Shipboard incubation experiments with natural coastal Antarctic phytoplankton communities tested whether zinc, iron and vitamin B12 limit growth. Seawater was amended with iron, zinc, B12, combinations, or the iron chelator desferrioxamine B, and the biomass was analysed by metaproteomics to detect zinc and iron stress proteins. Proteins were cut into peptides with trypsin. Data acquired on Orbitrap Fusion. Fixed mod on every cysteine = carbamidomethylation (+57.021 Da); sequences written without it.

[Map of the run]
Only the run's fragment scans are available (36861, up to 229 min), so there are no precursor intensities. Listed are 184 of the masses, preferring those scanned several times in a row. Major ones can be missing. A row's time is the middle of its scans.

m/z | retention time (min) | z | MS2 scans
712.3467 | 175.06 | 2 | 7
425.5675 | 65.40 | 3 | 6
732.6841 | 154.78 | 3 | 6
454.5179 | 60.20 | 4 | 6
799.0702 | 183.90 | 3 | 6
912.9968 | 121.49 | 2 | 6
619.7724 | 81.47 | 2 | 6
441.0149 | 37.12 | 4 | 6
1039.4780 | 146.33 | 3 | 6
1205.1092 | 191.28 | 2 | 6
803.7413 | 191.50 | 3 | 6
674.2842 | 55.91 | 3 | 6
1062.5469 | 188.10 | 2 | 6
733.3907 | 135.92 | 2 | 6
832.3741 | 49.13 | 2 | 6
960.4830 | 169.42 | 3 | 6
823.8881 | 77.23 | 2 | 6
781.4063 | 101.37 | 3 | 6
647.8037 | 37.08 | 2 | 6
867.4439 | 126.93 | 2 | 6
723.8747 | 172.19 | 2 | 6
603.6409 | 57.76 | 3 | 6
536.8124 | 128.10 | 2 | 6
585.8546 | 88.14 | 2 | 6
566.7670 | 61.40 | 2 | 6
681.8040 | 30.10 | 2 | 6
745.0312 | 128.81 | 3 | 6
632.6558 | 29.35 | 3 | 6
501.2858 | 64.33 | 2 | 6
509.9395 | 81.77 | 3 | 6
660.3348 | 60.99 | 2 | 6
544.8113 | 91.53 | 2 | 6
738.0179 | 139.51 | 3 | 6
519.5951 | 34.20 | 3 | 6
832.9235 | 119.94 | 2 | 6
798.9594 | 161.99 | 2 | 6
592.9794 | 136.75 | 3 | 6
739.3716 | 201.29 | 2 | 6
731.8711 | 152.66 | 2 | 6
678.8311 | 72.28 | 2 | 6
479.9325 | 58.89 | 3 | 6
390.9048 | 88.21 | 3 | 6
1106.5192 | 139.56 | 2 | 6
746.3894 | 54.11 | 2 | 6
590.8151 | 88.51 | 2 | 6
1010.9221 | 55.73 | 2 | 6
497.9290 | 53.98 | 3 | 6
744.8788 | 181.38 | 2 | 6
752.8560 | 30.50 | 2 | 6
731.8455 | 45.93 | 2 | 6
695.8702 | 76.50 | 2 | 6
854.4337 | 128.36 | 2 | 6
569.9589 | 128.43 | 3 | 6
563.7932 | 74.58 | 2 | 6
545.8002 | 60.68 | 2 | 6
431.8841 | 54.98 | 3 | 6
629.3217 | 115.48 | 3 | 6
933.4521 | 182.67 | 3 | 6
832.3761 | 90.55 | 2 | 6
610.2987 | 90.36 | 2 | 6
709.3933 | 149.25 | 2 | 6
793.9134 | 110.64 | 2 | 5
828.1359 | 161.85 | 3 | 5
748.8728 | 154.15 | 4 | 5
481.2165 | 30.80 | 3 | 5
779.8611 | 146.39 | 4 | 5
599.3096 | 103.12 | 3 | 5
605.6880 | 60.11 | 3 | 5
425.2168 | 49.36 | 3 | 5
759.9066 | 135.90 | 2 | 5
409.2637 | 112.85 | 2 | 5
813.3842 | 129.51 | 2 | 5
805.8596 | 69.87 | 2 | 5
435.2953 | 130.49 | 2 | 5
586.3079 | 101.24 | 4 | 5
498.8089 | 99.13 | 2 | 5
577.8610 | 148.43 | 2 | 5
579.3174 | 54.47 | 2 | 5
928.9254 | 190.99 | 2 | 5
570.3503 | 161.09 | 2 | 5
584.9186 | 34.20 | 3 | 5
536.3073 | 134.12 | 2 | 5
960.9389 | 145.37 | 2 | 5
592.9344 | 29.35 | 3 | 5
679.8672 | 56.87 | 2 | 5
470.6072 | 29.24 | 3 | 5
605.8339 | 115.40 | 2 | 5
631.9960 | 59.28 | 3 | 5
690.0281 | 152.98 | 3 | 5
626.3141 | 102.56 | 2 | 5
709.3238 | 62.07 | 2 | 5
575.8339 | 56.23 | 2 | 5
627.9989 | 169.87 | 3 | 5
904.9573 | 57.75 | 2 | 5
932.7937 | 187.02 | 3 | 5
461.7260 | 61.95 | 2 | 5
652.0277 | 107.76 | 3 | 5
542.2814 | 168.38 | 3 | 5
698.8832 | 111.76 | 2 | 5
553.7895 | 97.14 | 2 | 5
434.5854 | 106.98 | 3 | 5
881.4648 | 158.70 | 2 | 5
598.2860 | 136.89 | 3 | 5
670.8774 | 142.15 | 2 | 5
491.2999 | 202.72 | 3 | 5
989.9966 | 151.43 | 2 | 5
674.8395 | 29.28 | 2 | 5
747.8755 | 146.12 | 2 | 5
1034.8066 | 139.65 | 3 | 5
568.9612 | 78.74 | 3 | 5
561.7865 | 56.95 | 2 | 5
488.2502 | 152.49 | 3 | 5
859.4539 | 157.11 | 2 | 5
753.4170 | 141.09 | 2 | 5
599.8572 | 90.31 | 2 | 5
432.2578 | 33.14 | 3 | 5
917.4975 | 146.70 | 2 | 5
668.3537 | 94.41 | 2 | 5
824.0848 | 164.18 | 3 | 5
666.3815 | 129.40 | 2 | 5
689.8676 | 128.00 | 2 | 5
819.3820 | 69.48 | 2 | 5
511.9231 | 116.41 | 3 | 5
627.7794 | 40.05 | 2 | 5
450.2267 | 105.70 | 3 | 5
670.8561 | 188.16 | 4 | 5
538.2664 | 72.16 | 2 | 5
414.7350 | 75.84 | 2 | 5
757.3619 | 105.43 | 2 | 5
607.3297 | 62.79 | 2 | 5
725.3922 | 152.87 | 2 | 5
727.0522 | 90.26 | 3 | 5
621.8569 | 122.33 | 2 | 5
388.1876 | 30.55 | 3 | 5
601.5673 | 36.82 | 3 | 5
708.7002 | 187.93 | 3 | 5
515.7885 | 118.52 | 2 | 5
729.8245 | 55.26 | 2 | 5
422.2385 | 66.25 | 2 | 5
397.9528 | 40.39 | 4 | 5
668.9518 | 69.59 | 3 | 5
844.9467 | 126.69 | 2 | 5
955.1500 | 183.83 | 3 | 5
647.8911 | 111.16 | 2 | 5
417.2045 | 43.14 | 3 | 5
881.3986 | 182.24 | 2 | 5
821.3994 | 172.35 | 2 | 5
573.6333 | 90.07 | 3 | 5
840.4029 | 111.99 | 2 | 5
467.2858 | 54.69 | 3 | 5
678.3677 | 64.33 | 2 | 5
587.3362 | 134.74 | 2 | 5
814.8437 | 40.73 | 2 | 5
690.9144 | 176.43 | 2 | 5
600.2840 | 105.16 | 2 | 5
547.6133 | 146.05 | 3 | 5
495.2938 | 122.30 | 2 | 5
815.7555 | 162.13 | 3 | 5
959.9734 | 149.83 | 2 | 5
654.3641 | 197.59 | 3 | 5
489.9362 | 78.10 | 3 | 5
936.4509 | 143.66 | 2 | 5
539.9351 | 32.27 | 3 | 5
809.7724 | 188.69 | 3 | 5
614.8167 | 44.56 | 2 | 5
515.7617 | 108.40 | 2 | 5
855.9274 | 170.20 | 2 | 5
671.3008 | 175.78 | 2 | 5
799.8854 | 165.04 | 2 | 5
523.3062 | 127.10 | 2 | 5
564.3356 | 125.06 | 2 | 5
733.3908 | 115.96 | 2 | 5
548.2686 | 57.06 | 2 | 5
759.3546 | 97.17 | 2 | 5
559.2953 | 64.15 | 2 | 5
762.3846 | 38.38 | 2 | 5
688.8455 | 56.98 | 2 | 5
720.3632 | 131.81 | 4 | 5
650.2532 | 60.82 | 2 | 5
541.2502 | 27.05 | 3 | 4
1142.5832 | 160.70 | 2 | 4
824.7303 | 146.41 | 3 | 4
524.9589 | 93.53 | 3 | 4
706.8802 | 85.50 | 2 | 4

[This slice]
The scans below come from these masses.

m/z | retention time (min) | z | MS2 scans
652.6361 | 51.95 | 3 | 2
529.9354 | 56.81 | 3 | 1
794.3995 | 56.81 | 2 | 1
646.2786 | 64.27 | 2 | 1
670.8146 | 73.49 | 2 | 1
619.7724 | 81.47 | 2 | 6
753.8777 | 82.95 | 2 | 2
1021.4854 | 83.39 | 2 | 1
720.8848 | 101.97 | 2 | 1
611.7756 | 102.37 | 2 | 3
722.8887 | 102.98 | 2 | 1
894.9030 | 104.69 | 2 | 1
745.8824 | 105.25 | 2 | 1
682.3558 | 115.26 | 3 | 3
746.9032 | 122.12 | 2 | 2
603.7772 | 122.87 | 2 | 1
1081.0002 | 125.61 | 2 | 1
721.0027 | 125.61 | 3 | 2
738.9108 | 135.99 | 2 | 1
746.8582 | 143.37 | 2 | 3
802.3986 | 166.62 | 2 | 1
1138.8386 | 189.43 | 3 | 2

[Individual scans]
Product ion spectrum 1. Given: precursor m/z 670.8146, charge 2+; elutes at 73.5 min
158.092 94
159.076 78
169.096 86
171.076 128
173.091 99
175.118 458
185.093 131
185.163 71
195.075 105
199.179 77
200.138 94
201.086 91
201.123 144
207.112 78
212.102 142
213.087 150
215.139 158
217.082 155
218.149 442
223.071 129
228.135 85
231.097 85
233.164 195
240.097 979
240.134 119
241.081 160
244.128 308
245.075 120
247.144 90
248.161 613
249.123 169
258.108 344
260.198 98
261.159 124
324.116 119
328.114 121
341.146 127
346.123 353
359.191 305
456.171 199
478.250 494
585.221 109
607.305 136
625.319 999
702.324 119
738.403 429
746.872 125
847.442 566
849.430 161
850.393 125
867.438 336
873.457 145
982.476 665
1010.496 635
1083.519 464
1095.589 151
Candidates:
* EQTDEIFTETK - 99%
Assignments: 213.09 [TE-H2O internal], 217.08 [TD internal], 231.10 [TE internal], 233.16 [IF-CO internal], 240.10 [b2-H2O+], 241.08 [b2-NH3+], 245.08 [DE internal], 248.16 [y2+], 249.12 [FT internal], 258.11 [b2+], 261.16 [IF internal], 328.11 [TDE-H2O internal], 341.15 [b3-H2O+], 346.12 [TDE internal], 359.19 [y3-H2O+], 456.17 [b4-H2O+], 478.25 [y4+], 585.22 [b5-H2O+], 607.31 [y5-H2O+], 625.32 [y5+], 738.40 [y6+], 849.43 [y7-H2O+], 867.44 [y7+], 982.48 [y8+], 1083.52 [y9+]

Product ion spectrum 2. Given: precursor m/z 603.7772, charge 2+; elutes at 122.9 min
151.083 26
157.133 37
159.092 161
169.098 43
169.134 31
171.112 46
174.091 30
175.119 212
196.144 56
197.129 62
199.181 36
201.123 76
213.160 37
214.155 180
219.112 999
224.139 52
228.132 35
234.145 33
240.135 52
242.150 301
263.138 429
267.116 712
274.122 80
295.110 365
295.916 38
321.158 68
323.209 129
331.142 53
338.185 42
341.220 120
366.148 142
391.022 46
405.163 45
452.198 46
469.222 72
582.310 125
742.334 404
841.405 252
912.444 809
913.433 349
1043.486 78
Candidates:
* YMAVCLMYR - 99%
Assignments: 171.11 [AV internal], 175.12 [y1+], 267.12 [a2+], 274.12 [CL internal], 295.11 [b2+], 321.16 [y2-NH3+], 331.14 [AVC internal], 338.19 [y2+], 366.15 [b3+], 405.16 [CLM internal], 452.20 [y3-NH3+], 469.22 [y3+], 582.31 [y4+], 742.33 [y5+], 841.41 [y6+], 912.44 [y7+], 1043.49 [y8+]

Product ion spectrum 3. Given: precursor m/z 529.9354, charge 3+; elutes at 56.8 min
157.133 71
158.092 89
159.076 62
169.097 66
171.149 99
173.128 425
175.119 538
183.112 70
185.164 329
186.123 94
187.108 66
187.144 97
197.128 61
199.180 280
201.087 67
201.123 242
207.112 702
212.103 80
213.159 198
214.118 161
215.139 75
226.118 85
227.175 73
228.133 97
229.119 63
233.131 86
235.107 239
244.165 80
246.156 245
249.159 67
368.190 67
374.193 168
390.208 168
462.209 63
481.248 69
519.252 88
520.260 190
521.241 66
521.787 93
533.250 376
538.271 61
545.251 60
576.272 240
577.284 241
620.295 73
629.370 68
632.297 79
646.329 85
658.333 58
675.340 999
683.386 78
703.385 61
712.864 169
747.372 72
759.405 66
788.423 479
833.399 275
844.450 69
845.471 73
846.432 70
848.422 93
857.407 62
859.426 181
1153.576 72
Candidates:
* YASINNHLGVEQSR - 98%
Assignments: 158.09 [y1-NH3+], 175.12 [y1+], 207.11 [a2+], 235.11 [b2+], 390.21 [y3+], 519.25 [y4+], 520.26 [y9++], 577.28 [y10++], 675.34 [y6+], 712.86 [y13++], 788.42 [y7+], 1153.58 [y10+]

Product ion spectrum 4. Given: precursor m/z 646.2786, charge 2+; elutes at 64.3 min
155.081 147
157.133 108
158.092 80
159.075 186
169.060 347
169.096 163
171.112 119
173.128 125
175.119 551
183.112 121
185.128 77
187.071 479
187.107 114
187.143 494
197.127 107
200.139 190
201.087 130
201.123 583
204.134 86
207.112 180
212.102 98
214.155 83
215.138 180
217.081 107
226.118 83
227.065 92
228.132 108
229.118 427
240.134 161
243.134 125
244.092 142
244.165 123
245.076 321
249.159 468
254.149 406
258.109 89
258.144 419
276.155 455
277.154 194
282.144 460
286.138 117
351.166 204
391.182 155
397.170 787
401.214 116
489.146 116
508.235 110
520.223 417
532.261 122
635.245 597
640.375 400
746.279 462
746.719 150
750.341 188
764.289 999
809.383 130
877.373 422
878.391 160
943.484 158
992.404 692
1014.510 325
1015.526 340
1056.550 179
Candidates: not identified

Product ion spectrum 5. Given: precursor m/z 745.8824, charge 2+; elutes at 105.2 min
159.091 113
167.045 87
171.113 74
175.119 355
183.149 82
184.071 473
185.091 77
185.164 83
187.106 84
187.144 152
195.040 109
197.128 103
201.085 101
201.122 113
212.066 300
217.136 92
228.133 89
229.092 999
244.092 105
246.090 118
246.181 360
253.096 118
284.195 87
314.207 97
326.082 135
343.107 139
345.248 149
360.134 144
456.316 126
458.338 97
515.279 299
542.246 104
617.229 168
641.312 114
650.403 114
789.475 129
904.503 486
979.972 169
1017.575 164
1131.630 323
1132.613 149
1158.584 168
Candidates:
* NNMNLDETTLVVK - 99%
Assignments: 212.07 [b2-NH3+], 228.13 [NL internal], 229.09 [b2+], 246.09 [NM internal], 246.18 [y2+], 314.21 [TLV internal], 343.11 [b3-NH3+], 345.25 [y3+], 360.13 [b3+], 458.34 [y4+], 789.48 [y7+], 904.50 [y8+], 1017.58 [y9+], 1131.63 [y10+]

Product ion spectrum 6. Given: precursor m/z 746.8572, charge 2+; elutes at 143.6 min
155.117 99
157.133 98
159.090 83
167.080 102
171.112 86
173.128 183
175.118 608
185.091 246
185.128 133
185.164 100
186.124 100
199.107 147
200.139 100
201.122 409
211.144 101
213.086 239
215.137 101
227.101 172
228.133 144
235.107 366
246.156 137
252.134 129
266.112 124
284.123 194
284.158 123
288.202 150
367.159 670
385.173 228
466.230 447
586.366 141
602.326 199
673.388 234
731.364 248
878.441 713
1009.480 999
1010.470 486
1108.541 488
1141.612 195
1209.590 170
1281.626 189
Candidates:
* DPATVMFELNEAR - 99%
Assignments: 173.13 [TV-CO internal], 175.12 [y1+], 185.09 [a2+], 200.14 [LN-CO internal], 201.12 [TV internal], 213.09 [b2+], 228.13 [LN internal], 246.16 [y2+], 266.11 [b3-H2O+], 284.12 [b3+], 367.16 [b4-H2O+], 385.17 [b4+], 466.23 [b5-H2O+], 602.33 [y5+], 731.36 [y6+], 878.44 [y7+], 1009.48 [y8+], 1108.54 [y9+], 1209.59 [y10+]

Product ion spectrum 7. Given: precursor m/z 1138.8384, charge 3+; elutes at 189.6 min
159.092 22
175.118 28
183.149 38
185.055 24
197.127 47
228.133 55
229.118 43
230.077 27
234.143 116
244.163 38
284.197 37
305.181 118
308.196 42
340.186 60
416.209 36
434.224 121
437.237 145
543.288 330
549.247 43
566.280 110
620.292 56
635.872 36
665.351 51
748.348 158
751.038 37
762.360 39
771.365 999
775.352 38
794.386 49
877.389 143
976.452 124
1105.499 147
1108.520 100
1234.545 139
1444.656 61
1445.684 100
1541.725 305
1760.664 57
Candidates:
* LGLSIDDDDEGLGDDDDLPPLEEVEGAADEASK - 90%
Assignments: 228.13 [GLG internal], 229.12 [ID internal], 234.14 [y2+], 284.20 [b3+], 305.18 [y3+], 308.20 [LPP internal], 340.19 [PLE internal], 416.21 [y4-H2O+], 434.22 [y4+], 437.24 [PPLE internal], 549.25 [y5+], 566.28 [PPLEE internal], 620.29 [y6+], 665.35 [PPLEEV internal], 748.35 [y8+], 762.36 [y15-H2O++], 771.37 [y15++], 877.39 [y9+], 976.45 [y10+], 1105.50 [y11+], 1234.55 [y12+], 1444.66 [y14+], 1541.73 [y15+], 1760.66 [b17+]

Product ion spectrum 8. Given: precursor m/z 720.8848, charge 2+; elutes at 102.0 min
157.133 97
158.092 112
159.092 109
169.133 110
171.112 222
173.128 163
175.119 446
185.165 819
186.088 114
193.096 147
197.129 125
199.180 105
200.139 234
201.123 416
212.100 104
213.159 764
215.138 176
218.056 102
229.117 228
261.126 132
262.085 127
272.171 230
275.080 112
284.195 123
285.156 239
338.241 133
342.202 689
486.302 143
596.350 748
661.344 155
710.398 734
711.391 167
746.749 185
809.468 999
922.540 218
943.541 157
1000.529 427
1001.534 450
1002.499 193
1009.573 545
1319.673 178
Candidates:
* GLNM[+15.9949]SIVNPGGLPR - 99%
Assignments: 158.09 [y1-NH3+], 171.11 [b2+], 175.12 [y1+], 272.17 [y2+], 285.16 [b3+], 596.35 [y6+], 710.40 [y7+], 809.47 [y8+], 922.54 [y9+], 1009.57 [y10+]

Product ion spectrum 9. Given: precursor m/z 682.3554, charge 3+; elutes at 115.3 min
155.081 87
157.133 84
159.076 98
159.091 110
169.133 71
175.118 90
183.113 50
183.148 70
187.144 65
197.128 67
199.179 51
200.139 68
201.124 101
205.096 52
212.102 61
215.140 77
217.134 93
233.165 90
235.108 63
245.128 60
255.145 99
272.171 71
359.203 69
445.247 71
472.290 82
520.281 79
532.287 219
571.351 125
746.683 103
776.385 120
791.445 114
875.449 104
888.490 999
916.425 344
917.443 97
Candidates:
* LKDISDEDIQPGYVLSPR - 90%
Assignments: 155.08 [PG internal], 175.12 [y1+], 183.11 [IS-H2O internal], 201.12 [IS internal], 255.15 [y2-NH3+], 272.17 [y2+], 359.20 [y3+], 472.29 [y4+], 571.35 [y5+], 791.45 [y7+], 888.49 [y8+], 916.43 [b8+]

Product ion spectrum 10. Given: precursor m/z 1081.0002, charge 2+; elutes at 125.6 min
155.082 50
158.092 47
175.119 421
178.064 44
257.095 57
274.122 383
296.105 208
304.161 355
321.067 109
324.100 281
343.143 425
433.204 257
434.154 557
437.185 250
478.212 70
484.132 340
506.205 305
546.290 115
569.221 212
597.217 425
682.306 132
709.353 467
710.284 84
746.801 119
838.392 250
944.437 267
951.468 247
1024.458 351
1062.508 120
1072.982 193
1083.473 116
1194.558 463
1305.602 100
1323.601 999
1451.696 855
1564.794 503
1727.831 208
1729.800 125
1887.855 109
Candidates:
* ICCYLKEDQLEYLEER - 99%
Assignments: 158.09 [y1-NH3+], 175.12 [y1+], 274.12 [b2+], 296.11 [CY-CO internal], 304.16 [y2+], 321.07 [CC internal], 324.10 [CY internal], 433.20 [y3+], 434.15 [b3+], 437.19 [CYL internal], 484.13 [CCY internal], 546.29 [y4+], 569.22 [a4+], 597.22 [b4+], 709.35 [y5+], 838.39 [b6+], 944.44 [y14++], 951.47 [y7+], 1024.46 [y15++], 1062.51 [y8-NH3+], 1194.56 [y9+], 1305.60 [b10-H2O+], 1323.60 [b10+], 1451.70 [y11+], 1564.79 [y12+], 1727.83 [y13+], 1887.86 [y14+]

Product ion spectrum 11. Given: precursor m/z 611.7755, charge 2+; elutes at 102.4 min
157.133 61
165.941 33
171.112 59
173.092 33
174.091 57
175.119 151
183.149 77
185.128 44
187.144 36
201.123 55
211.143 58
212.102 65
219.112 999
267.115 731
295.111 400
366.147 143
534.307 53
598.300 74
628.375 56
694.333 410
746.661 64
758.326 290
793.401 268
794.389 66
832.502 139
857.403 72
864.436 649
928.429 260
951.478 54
Compared with scan 2, the neutral mass is about 16.00 Da heavier. The peaks in common include scan 2's b2+, b3+ and y1+. Moved by the same mass: scan 2's y4+ to 598.30, y5+ to 758.33, y6+ to 857.40, y7+ to 928.43.
Candidates:
* YMAVCLM[+15.9949]YR - 99%
Assignments: 175.12 [y1+], 267.12 [a2+], 295.11 [b2+], 366.15 [b3+], 598.30 [y4+], 694.33 [y5-CH4SO+], 758.33 [y5+], 793.40 [y6-CH4SO+], 857.40 [y6+], 864.44 [y7-CH4SO+], 928.43 [y7+]

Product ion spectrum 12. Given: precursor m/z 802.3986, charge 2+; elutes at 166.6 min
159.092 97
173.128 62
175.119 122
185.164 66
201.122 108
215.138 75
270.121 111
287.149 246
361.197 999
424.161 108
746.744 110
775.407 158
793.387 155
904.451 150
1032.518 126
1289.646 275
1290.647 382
Candidates:
* QWGSLQESLVDWR - 99%
Assignments: 159.09 [immonium W], 173.13 [SL-CO internal], 175.12 [y1+], 201.12 [SL internal], 287.15 [a2+], 361.20 [y2+], 775.41 [y6+], 793.39 [prec-H2O++], 904.45 [y7+], 1032.52 [y8+], 1289.65 [y11+], 1290.65 [y11+ M+1]

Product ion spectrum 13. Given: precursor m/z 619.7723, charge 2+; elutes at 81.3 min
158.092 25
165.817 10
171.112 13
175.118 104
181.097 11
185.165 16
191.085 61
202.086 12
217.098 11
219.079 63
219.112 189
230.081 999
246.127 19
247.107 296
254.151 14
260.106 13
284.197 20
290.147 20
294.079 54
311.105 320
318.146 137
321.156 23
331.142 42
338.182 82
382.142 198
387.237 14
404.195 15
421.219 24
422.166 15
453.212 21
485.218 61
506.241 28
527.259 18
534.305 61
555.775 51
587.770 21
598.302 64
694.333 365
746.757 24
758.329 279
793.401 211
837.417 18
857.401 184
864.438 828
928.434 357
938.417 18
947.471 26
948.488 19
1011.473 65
Compared with scan 11, this peptide measures about 15.99 Da heavier. Shared peaks include scan 11's y1+, y4+, y5+, y6+ and y7+. Shifted by that mass: that scan's b2+ to 311.11, b3+ to 382.14.
Candidates:
* YM[+15.9949]AVCLM[+15.9949]YR - 99%
Assignments: 158.09 [y1-NH3+], 175.12 [y1+], 247.11 [b2-CH4SO+], 311.11 [b2+], 318.15 [b3-CH4SO+], 321.16 [y2-NH3+], 331.14 [AVC internal], 338.18 [y2+], 382.14 [b3+], 421.22 [y3-CH4SO+], 485.22 [y3+], 534.31 [y4-CH4SO+], 587.77 [prec-CH4SO++], 598.30 [y4+], 694.33 [y5-CH4SO+], 758.33 [y5+], 793.40 [y6-CH4SO+], 857.40 [y6+], 864.44 [y7-CH4SO+], 928.43 [y7+], 1011.47 [y8-CH4SO+]

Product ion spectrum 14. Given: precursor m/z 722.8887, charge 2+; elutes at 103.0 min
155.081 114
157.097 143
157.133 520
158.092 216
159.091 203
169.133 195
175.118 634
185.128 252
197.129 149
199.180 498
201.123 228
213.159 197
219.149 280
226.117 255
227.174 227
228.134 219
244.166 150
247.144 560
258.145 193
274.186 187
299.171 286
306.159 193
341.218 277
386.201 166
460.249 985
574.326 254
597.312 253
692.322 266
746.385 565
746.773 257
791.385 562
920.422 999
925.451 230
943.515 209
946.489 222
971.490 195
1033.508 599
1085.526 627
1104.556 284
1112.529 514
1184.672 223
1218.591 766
Candidates:
* ILNALEVETTGD[+14.0157]R - 55%
* ILNALEVE[+14.0157]TTGDR - 35%
Assignments for the first candidate: 158.09 [y1-NH3+], 175.12 [y1+], 199.18 [a2+], 227.17 [b2+], 299.17 [LNA internal], 341.22 [b3+], 692.32 [y6+], 791.39 [y7+], 920.42 [y8+], 1033.51 [y9+], 1104.56 [y10+], 1218.59 [y11+]

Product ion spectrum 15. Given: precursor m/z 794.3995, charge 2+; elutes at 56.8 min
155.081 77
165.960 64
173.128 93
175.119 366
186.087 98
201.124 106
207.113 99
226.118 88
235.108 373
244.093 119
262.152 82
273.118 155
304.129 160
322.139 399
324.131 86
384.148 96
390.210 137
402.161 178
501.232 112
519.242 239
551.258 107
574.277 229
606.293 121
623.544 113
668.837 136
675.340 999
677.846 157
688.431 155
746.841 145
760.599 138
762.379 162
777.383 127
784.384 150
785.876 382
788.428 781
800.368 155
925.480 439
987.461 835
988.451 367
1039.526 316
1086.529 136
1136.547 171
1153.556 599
Same neutral mass as scan 3, at another charge and at about the same time. The peaks in common include that scan's b2+, y1+, y3+, y6+, y7+ and y10+.
Candidates:
* YASINNHLGVEQSR - 99%
Assignments: 173.13 [SI-CO internal], 175.12 [y1+], 201.12 [SI internal], 207.11 [a2+], 235.11 [b2+], 262.15 [y2+], 304.13 [b3-H2O+], 322.14 [b3+], 390.21 [y3+], 668.84 [y12-NH3++], 675.34 [y6+], 785.88 [prec-NH3++], 788.43 [y7+], 800.37 [b7+], 925.48 [y8+], 1039.53 [y9+], 1136.55 [y10-NH3+], 1153.56 [y10+]

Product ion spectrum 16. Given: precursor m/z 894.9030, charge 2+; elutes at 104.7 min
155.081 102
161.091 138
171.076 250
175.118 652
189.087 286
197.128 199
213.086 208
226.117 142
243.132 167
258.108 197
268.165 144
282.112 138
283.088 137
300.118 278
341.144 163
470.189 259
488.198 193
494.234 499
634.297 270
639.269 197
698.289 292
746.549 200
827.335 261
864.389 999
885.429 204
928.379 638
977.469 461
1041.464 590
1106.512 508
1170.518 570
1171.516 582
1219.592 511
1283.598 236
Candidates:
* STSTELEITEGM[+15.9949]GFDR - 99%
Assignments: 161.09 [a2+], 171.08 [b2-H2O+], 175.12 [y1+], 189.09 [b2+], 243.13 [EL internal], 258.11 [b3-H2O+], 488.20 [b5-H2O+], 494.23 [y4+], 634.30 [y6-CH4SO+], 698.29 [y6+], 827.34 [y7+], 928.38 [y8+], 977.47 [y9-CH4SO+], 1041.46 [y9+], 1106.51 [y10-CH4SO+], 1170.52 [y10+], 1171.52 [y10+ M+1], 1219.59 [y11-CH4SO+], 1283.60 [y11+]

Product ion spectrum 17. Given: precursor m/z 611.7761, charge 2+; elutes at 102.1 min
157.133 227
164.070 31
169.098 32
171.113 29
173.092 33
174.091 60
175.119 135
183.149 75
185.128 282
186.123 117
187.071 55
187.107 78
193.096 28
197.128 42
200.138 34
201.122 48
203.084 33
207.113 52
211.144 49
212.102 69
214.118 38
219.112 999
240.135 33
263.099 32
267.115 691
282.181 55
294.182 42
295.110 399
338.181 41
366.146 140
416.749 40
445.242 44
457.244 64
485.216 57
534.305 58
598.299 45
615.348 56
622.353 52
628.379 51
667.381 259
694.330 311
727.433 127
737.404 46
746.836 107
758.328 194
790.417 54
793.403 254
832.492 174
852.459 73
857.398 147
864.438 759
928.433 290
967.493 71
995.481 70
Same precursor as scan 11 and at about the same time. The peaks in common include scan 11's b2+, b3+, y1+, y4+, y5+, y6+ and y7+.
Candidates:
* YMAVCLM[+15.9949]YR - 99%
Assignments: 175.12 [y1+], 267.12 [a2+], 295.11 [b2+], 338.18 [y2+], 366.15 [b3+], 485.22 [y3+], 534.31 [y4-CH4SO+], 598.30 [y4+], 694.33 [y5-CH4SO+], 758.33 [y5+], 793.40 [y6-CH4SO+], 857.40 [y6+], 864.44 [y7-CH4SO+], 928.43 [y7+], 995.48 [y8-CH4SO+]

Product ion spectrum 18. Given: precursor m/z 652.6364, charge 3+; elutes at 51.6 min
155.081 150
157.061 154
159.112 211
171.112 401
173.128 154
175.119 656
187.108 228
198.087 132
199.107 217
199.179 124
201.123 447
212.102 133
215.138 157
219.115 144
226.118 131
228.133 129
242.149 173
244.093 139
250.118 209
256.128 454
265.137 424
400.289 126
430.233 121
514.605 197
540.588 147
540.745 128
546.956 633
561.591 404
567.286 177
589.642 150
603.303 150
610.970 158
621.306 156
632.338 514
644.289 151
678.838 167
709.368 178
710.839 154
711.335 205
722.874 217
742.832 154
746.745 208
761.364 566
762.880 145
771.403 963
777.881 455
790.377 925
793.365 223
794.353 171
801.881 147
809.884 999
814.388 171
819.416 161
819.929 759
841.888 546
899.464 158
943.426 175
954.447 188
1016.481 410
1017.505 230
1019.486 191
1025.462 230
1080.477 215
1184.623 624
Candidates: unassigned

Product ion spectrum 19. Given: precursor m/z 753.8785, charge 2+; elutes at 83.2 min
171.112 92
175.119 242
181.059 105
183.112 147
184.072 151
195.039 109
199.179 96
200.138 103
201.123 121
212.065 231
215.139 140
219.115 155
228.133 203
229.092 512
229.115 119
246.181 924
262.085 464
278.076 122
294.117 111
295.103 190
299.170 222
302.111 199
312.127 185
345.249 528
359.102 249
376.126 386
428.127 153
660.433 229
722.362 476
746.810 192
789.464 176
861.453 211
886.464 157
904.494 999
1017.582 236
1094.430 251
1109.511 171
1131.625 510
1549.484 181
Relative to scan 5, the neutral mass is about 15.99 Da heavier. Recurring here: that scan's b2+, y2+, y3+, y7+, y8+, y9+ and y10+. Moved by the same mass: scan 5's b3+ to 376.13.
Candidates:
* NNM[+15.9949]NLDETTLVVK - 99%
Assignments: 200.14 [NL-CO internal], 212.07 [b2-NH3+], 215.14 [TL internal], 228.13 [NL internal], 229.09 [b2+], 246.18 [y2+], 262.09 [NM[+15.9949] internal], 312.13 [b3-CH4SO+], 345.25 [y3+], 359.10 [b3-NH3+], 376.13 [b3+], 660.43 [y6+], 789.46 [y7+], 904.49 [y8+], 1017.58 [y9+], 1131.63 [y10+]

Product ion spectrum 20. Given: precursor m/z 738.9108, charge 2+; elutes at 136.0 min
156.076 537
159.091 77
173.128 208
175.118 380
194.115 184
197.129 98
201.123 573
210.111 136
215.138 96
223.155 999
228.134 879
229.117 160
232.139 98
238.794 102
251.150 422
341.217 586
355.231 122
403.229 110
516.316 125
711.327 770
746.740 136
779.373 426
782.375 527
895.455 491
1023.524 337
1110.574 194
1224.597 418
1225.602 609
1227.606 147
Candidates:
* LNLLQLAPGGHMGR - 99%
Assignments: 175.12 [y1+], 228.13 [b2+], 232.14 [y2+], 341.22 [b3+], 355.23 [LLQ internal], 711.33 [y7+], 782.38 [y8+], 895.46 [y9+], 1023.52 [y10+]

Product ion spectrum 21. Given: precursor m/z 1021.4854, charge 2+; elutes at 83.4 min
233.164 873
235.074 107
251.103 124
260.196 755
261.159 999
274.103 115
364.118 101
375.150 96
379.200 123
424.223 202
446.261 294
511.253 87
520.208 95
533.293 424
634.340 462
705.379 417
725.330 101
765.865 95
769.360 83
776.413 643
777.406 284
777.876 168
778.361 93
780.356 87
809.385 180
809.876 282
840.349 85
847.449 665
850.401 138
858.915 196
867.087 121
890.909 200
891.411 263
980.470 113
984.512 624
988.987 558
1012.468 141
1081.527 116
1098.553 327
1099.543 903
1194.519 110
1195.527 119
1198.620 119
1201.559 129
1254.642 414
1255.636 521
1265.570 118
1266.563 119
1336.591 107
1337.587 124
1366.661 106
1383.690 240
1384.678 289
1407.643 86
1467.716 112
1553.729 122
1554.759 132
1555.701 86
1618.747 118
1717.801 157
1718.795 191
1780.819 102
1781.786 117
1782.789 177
Candidates:
* FLYSM[+15.9949]EGVNHAAATSGEIK selected as M+1 - 85%
Assignments: 233.16 [a2+], 235.07 [SM[+15.9949] internal], 251.10 [YS internal], 260.20 [y2+], 261.16 [b2+], 274.10 [SGE internal], 364.12 [SM[+15.9949]E internal], 375.15 [TSGE internal], 424.22 [b3+], 446.26 [y4+], 511.25 [b4+], 533.29 [y5+], 634.34 [y6+], 705.38 [y7+], 765.87 [y15++], 776.41 [y8+], 780.36 [b7-CH4SO+], 809.39 [y16++], 847.45 [y9+], 858.92 [y17-CH4SO++], 890.91 [y17++], 891.41 [y17++ M+1], 984.51 [y10+], 988.99 [prec-CH4SO++], 1012.47 [prec-NH3++], 1081.53 [y11-NH3+], 1098.55 [y11+], 1194.52 [b10+], 1195.53 [b10+ M+1], 1201.56 [b11-CH4SO+], 1254.64 [y13+], 1255.64 [y13+ M+1], 1265.57 [b11+], 1266.56 [b11+ M+1], 1336.59 [b12+], 1337.59 [b12+ M+1], 1366.66 [y14-NH3+], 1383.69 [y14+], 1407.64 [b13+], 1780.82 [y17+], 1781.79 [b17+], 1782.79 [b17+ M+1]

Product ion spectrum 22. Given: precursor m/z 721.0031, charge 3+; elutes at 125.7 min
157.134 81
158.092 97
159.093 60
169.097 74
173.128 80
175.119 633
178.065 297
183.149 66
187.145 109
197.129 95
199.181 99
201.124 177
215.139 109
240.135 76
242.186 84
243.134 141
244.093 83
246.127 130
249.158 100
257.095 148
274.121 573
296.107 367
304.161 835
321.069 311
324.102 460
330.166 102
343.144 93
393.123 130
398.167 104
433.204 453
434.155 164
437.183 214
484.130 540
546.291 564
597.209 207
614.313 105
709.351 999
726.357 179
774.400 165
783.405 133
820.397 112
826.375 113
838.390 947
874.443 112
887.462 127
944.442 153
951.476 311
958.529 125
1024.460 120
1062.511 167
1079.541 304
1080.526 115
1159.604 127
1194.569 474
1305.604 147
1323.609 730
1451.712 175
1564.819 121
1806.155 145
The same neutral mass as scan 10, at another charge and at about the same time. Shared peaks include that scan's y3+, y4+, y5+, y7+, y9+, y11+, y14++ and y15++.
Candidates:
* ICCYLKEDQLEYLEER - 99%
Assignments: 158.09 [y1-NH3+], 175.12 [y1+], 215.14 [LE-CO internal], 242.19 [LK internal], 243.13 [LE internal], 244.09 [DQ internal], 246.13 [a2+], 274.12 [b2+], 296.11 [CY-CO internal], 304.16 [y2+], 321.07 [CC internal], 324.10 [CY internal], 433.20 [y3+], 434.16 [b3+], 437.18 [CYL internal], 484.13 [CCY internal], 546.29 [y4+], 597.21 [b4+], 709.35 [y5+], 726.36 [y11++], 820.40 [b6-H2O+], 838.39 [b6+], 944.44 [y14++], 951.48 [y7+], 1024.46 [y15++], 1062.51 [y8-NH3+], 1079.54 [y8+], 1194.57 [y9+], 1305.60 [b10-H2O+], 1323.61 [b10+], 1451.71 [y11+]

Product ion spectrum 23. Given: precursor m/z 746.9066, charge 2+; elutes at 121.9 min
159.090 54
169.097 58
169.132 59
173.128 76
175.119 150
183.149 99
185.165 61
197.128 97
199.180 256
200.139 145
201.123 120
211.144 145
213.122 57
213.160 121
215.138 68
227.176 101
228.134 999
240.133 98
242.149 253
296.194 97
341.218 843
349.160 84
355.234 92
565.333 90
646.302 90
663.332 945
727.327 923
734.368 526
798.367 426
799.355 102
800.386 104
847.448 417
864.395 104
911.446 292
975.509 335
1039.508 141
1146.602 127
Compared with scan 20, the neutral mass is about 15.99 Da heavier. Shared peaks include that scan's b2+, b3+ and y1+. Shifted by that mass: that scan's y7+ to 727.33, y8+ to 798.37, y9+ to 911.45, y10+ to 1039.51.
Candidates:
* LNLLQLAPGGHM[+15.9949]GR - 98%
Assignments: 169.10 [AP internal], 175.12 [y1+], 199.18 [LL-CO internal], 200.14 [a2+], 227.18 [LL internal], 228.13 [b2+], 242.15 [LQ internal], 341.22 [b3+], 349.16 [PGGH internal], 355.23 [LLQ internal], 565.33 [b5-NH3+], 663.33 [y7-CH4SO+], 727.33 [y7+], 734.37 [y8-CH4SO+], 798.37 [y8+], 847.45 [y9-CH4SO+], 911.45 [y9+], 975.51 [y10-CH4SO+], 1039.51 [y10+]

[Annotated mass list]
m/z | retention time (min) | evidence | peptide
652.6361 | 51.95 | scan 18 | unassigned
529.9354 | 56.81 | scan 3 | YASINNHLGVEQSR
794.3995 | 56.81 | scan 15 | YASINNHLGVEQSR
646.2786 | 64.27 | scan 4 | unassigned
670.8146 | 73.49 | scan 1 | EQTDEIFTETK
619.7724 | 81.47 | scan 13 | YM[+15.9949]AVCLM[+15.9949]YR
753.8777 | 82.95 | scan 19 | NNM[+15.9949]NLDETTLVVK
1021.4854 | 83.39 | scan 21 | FLYSM[+15.9949]EGVNHAAATSGEIK selected as M+1
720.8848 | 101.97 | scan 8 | GLNM[+15.9949]SIVNPGGLPR
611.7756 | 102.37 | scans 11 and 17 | YMAVCLM[+15.9949]YR
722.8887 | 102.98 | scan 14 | ILNALEVETTGD[+14.0157]R (site uncertain)
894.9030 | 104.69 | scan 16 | STSTELEITEGM[+15.9949]GFDR
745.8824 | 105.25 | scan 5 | NNMNLDETTLVVK
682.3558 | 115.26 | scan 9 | LKDISDEDIQPGYVLSPR
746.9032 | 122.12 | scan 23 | LNLLQLAPGGHM[+15.9949]GR
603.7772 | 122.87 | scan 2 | YMAVCLMYR
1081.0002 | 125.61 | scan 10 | ICCYLKEDQLEYLEER
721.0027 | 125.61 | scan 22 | ICCYLKEDQLEYLEER
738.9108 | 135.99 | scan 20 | LNLLQLAPGGHMGR
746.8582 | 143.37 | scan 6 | DPATVMFELNEAR
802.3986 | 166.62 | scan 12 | QWGSLQESLVDWR
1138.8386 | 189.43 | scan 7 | LGLSIDDDDEGLGDDDDLPPLEEVEGAADEASK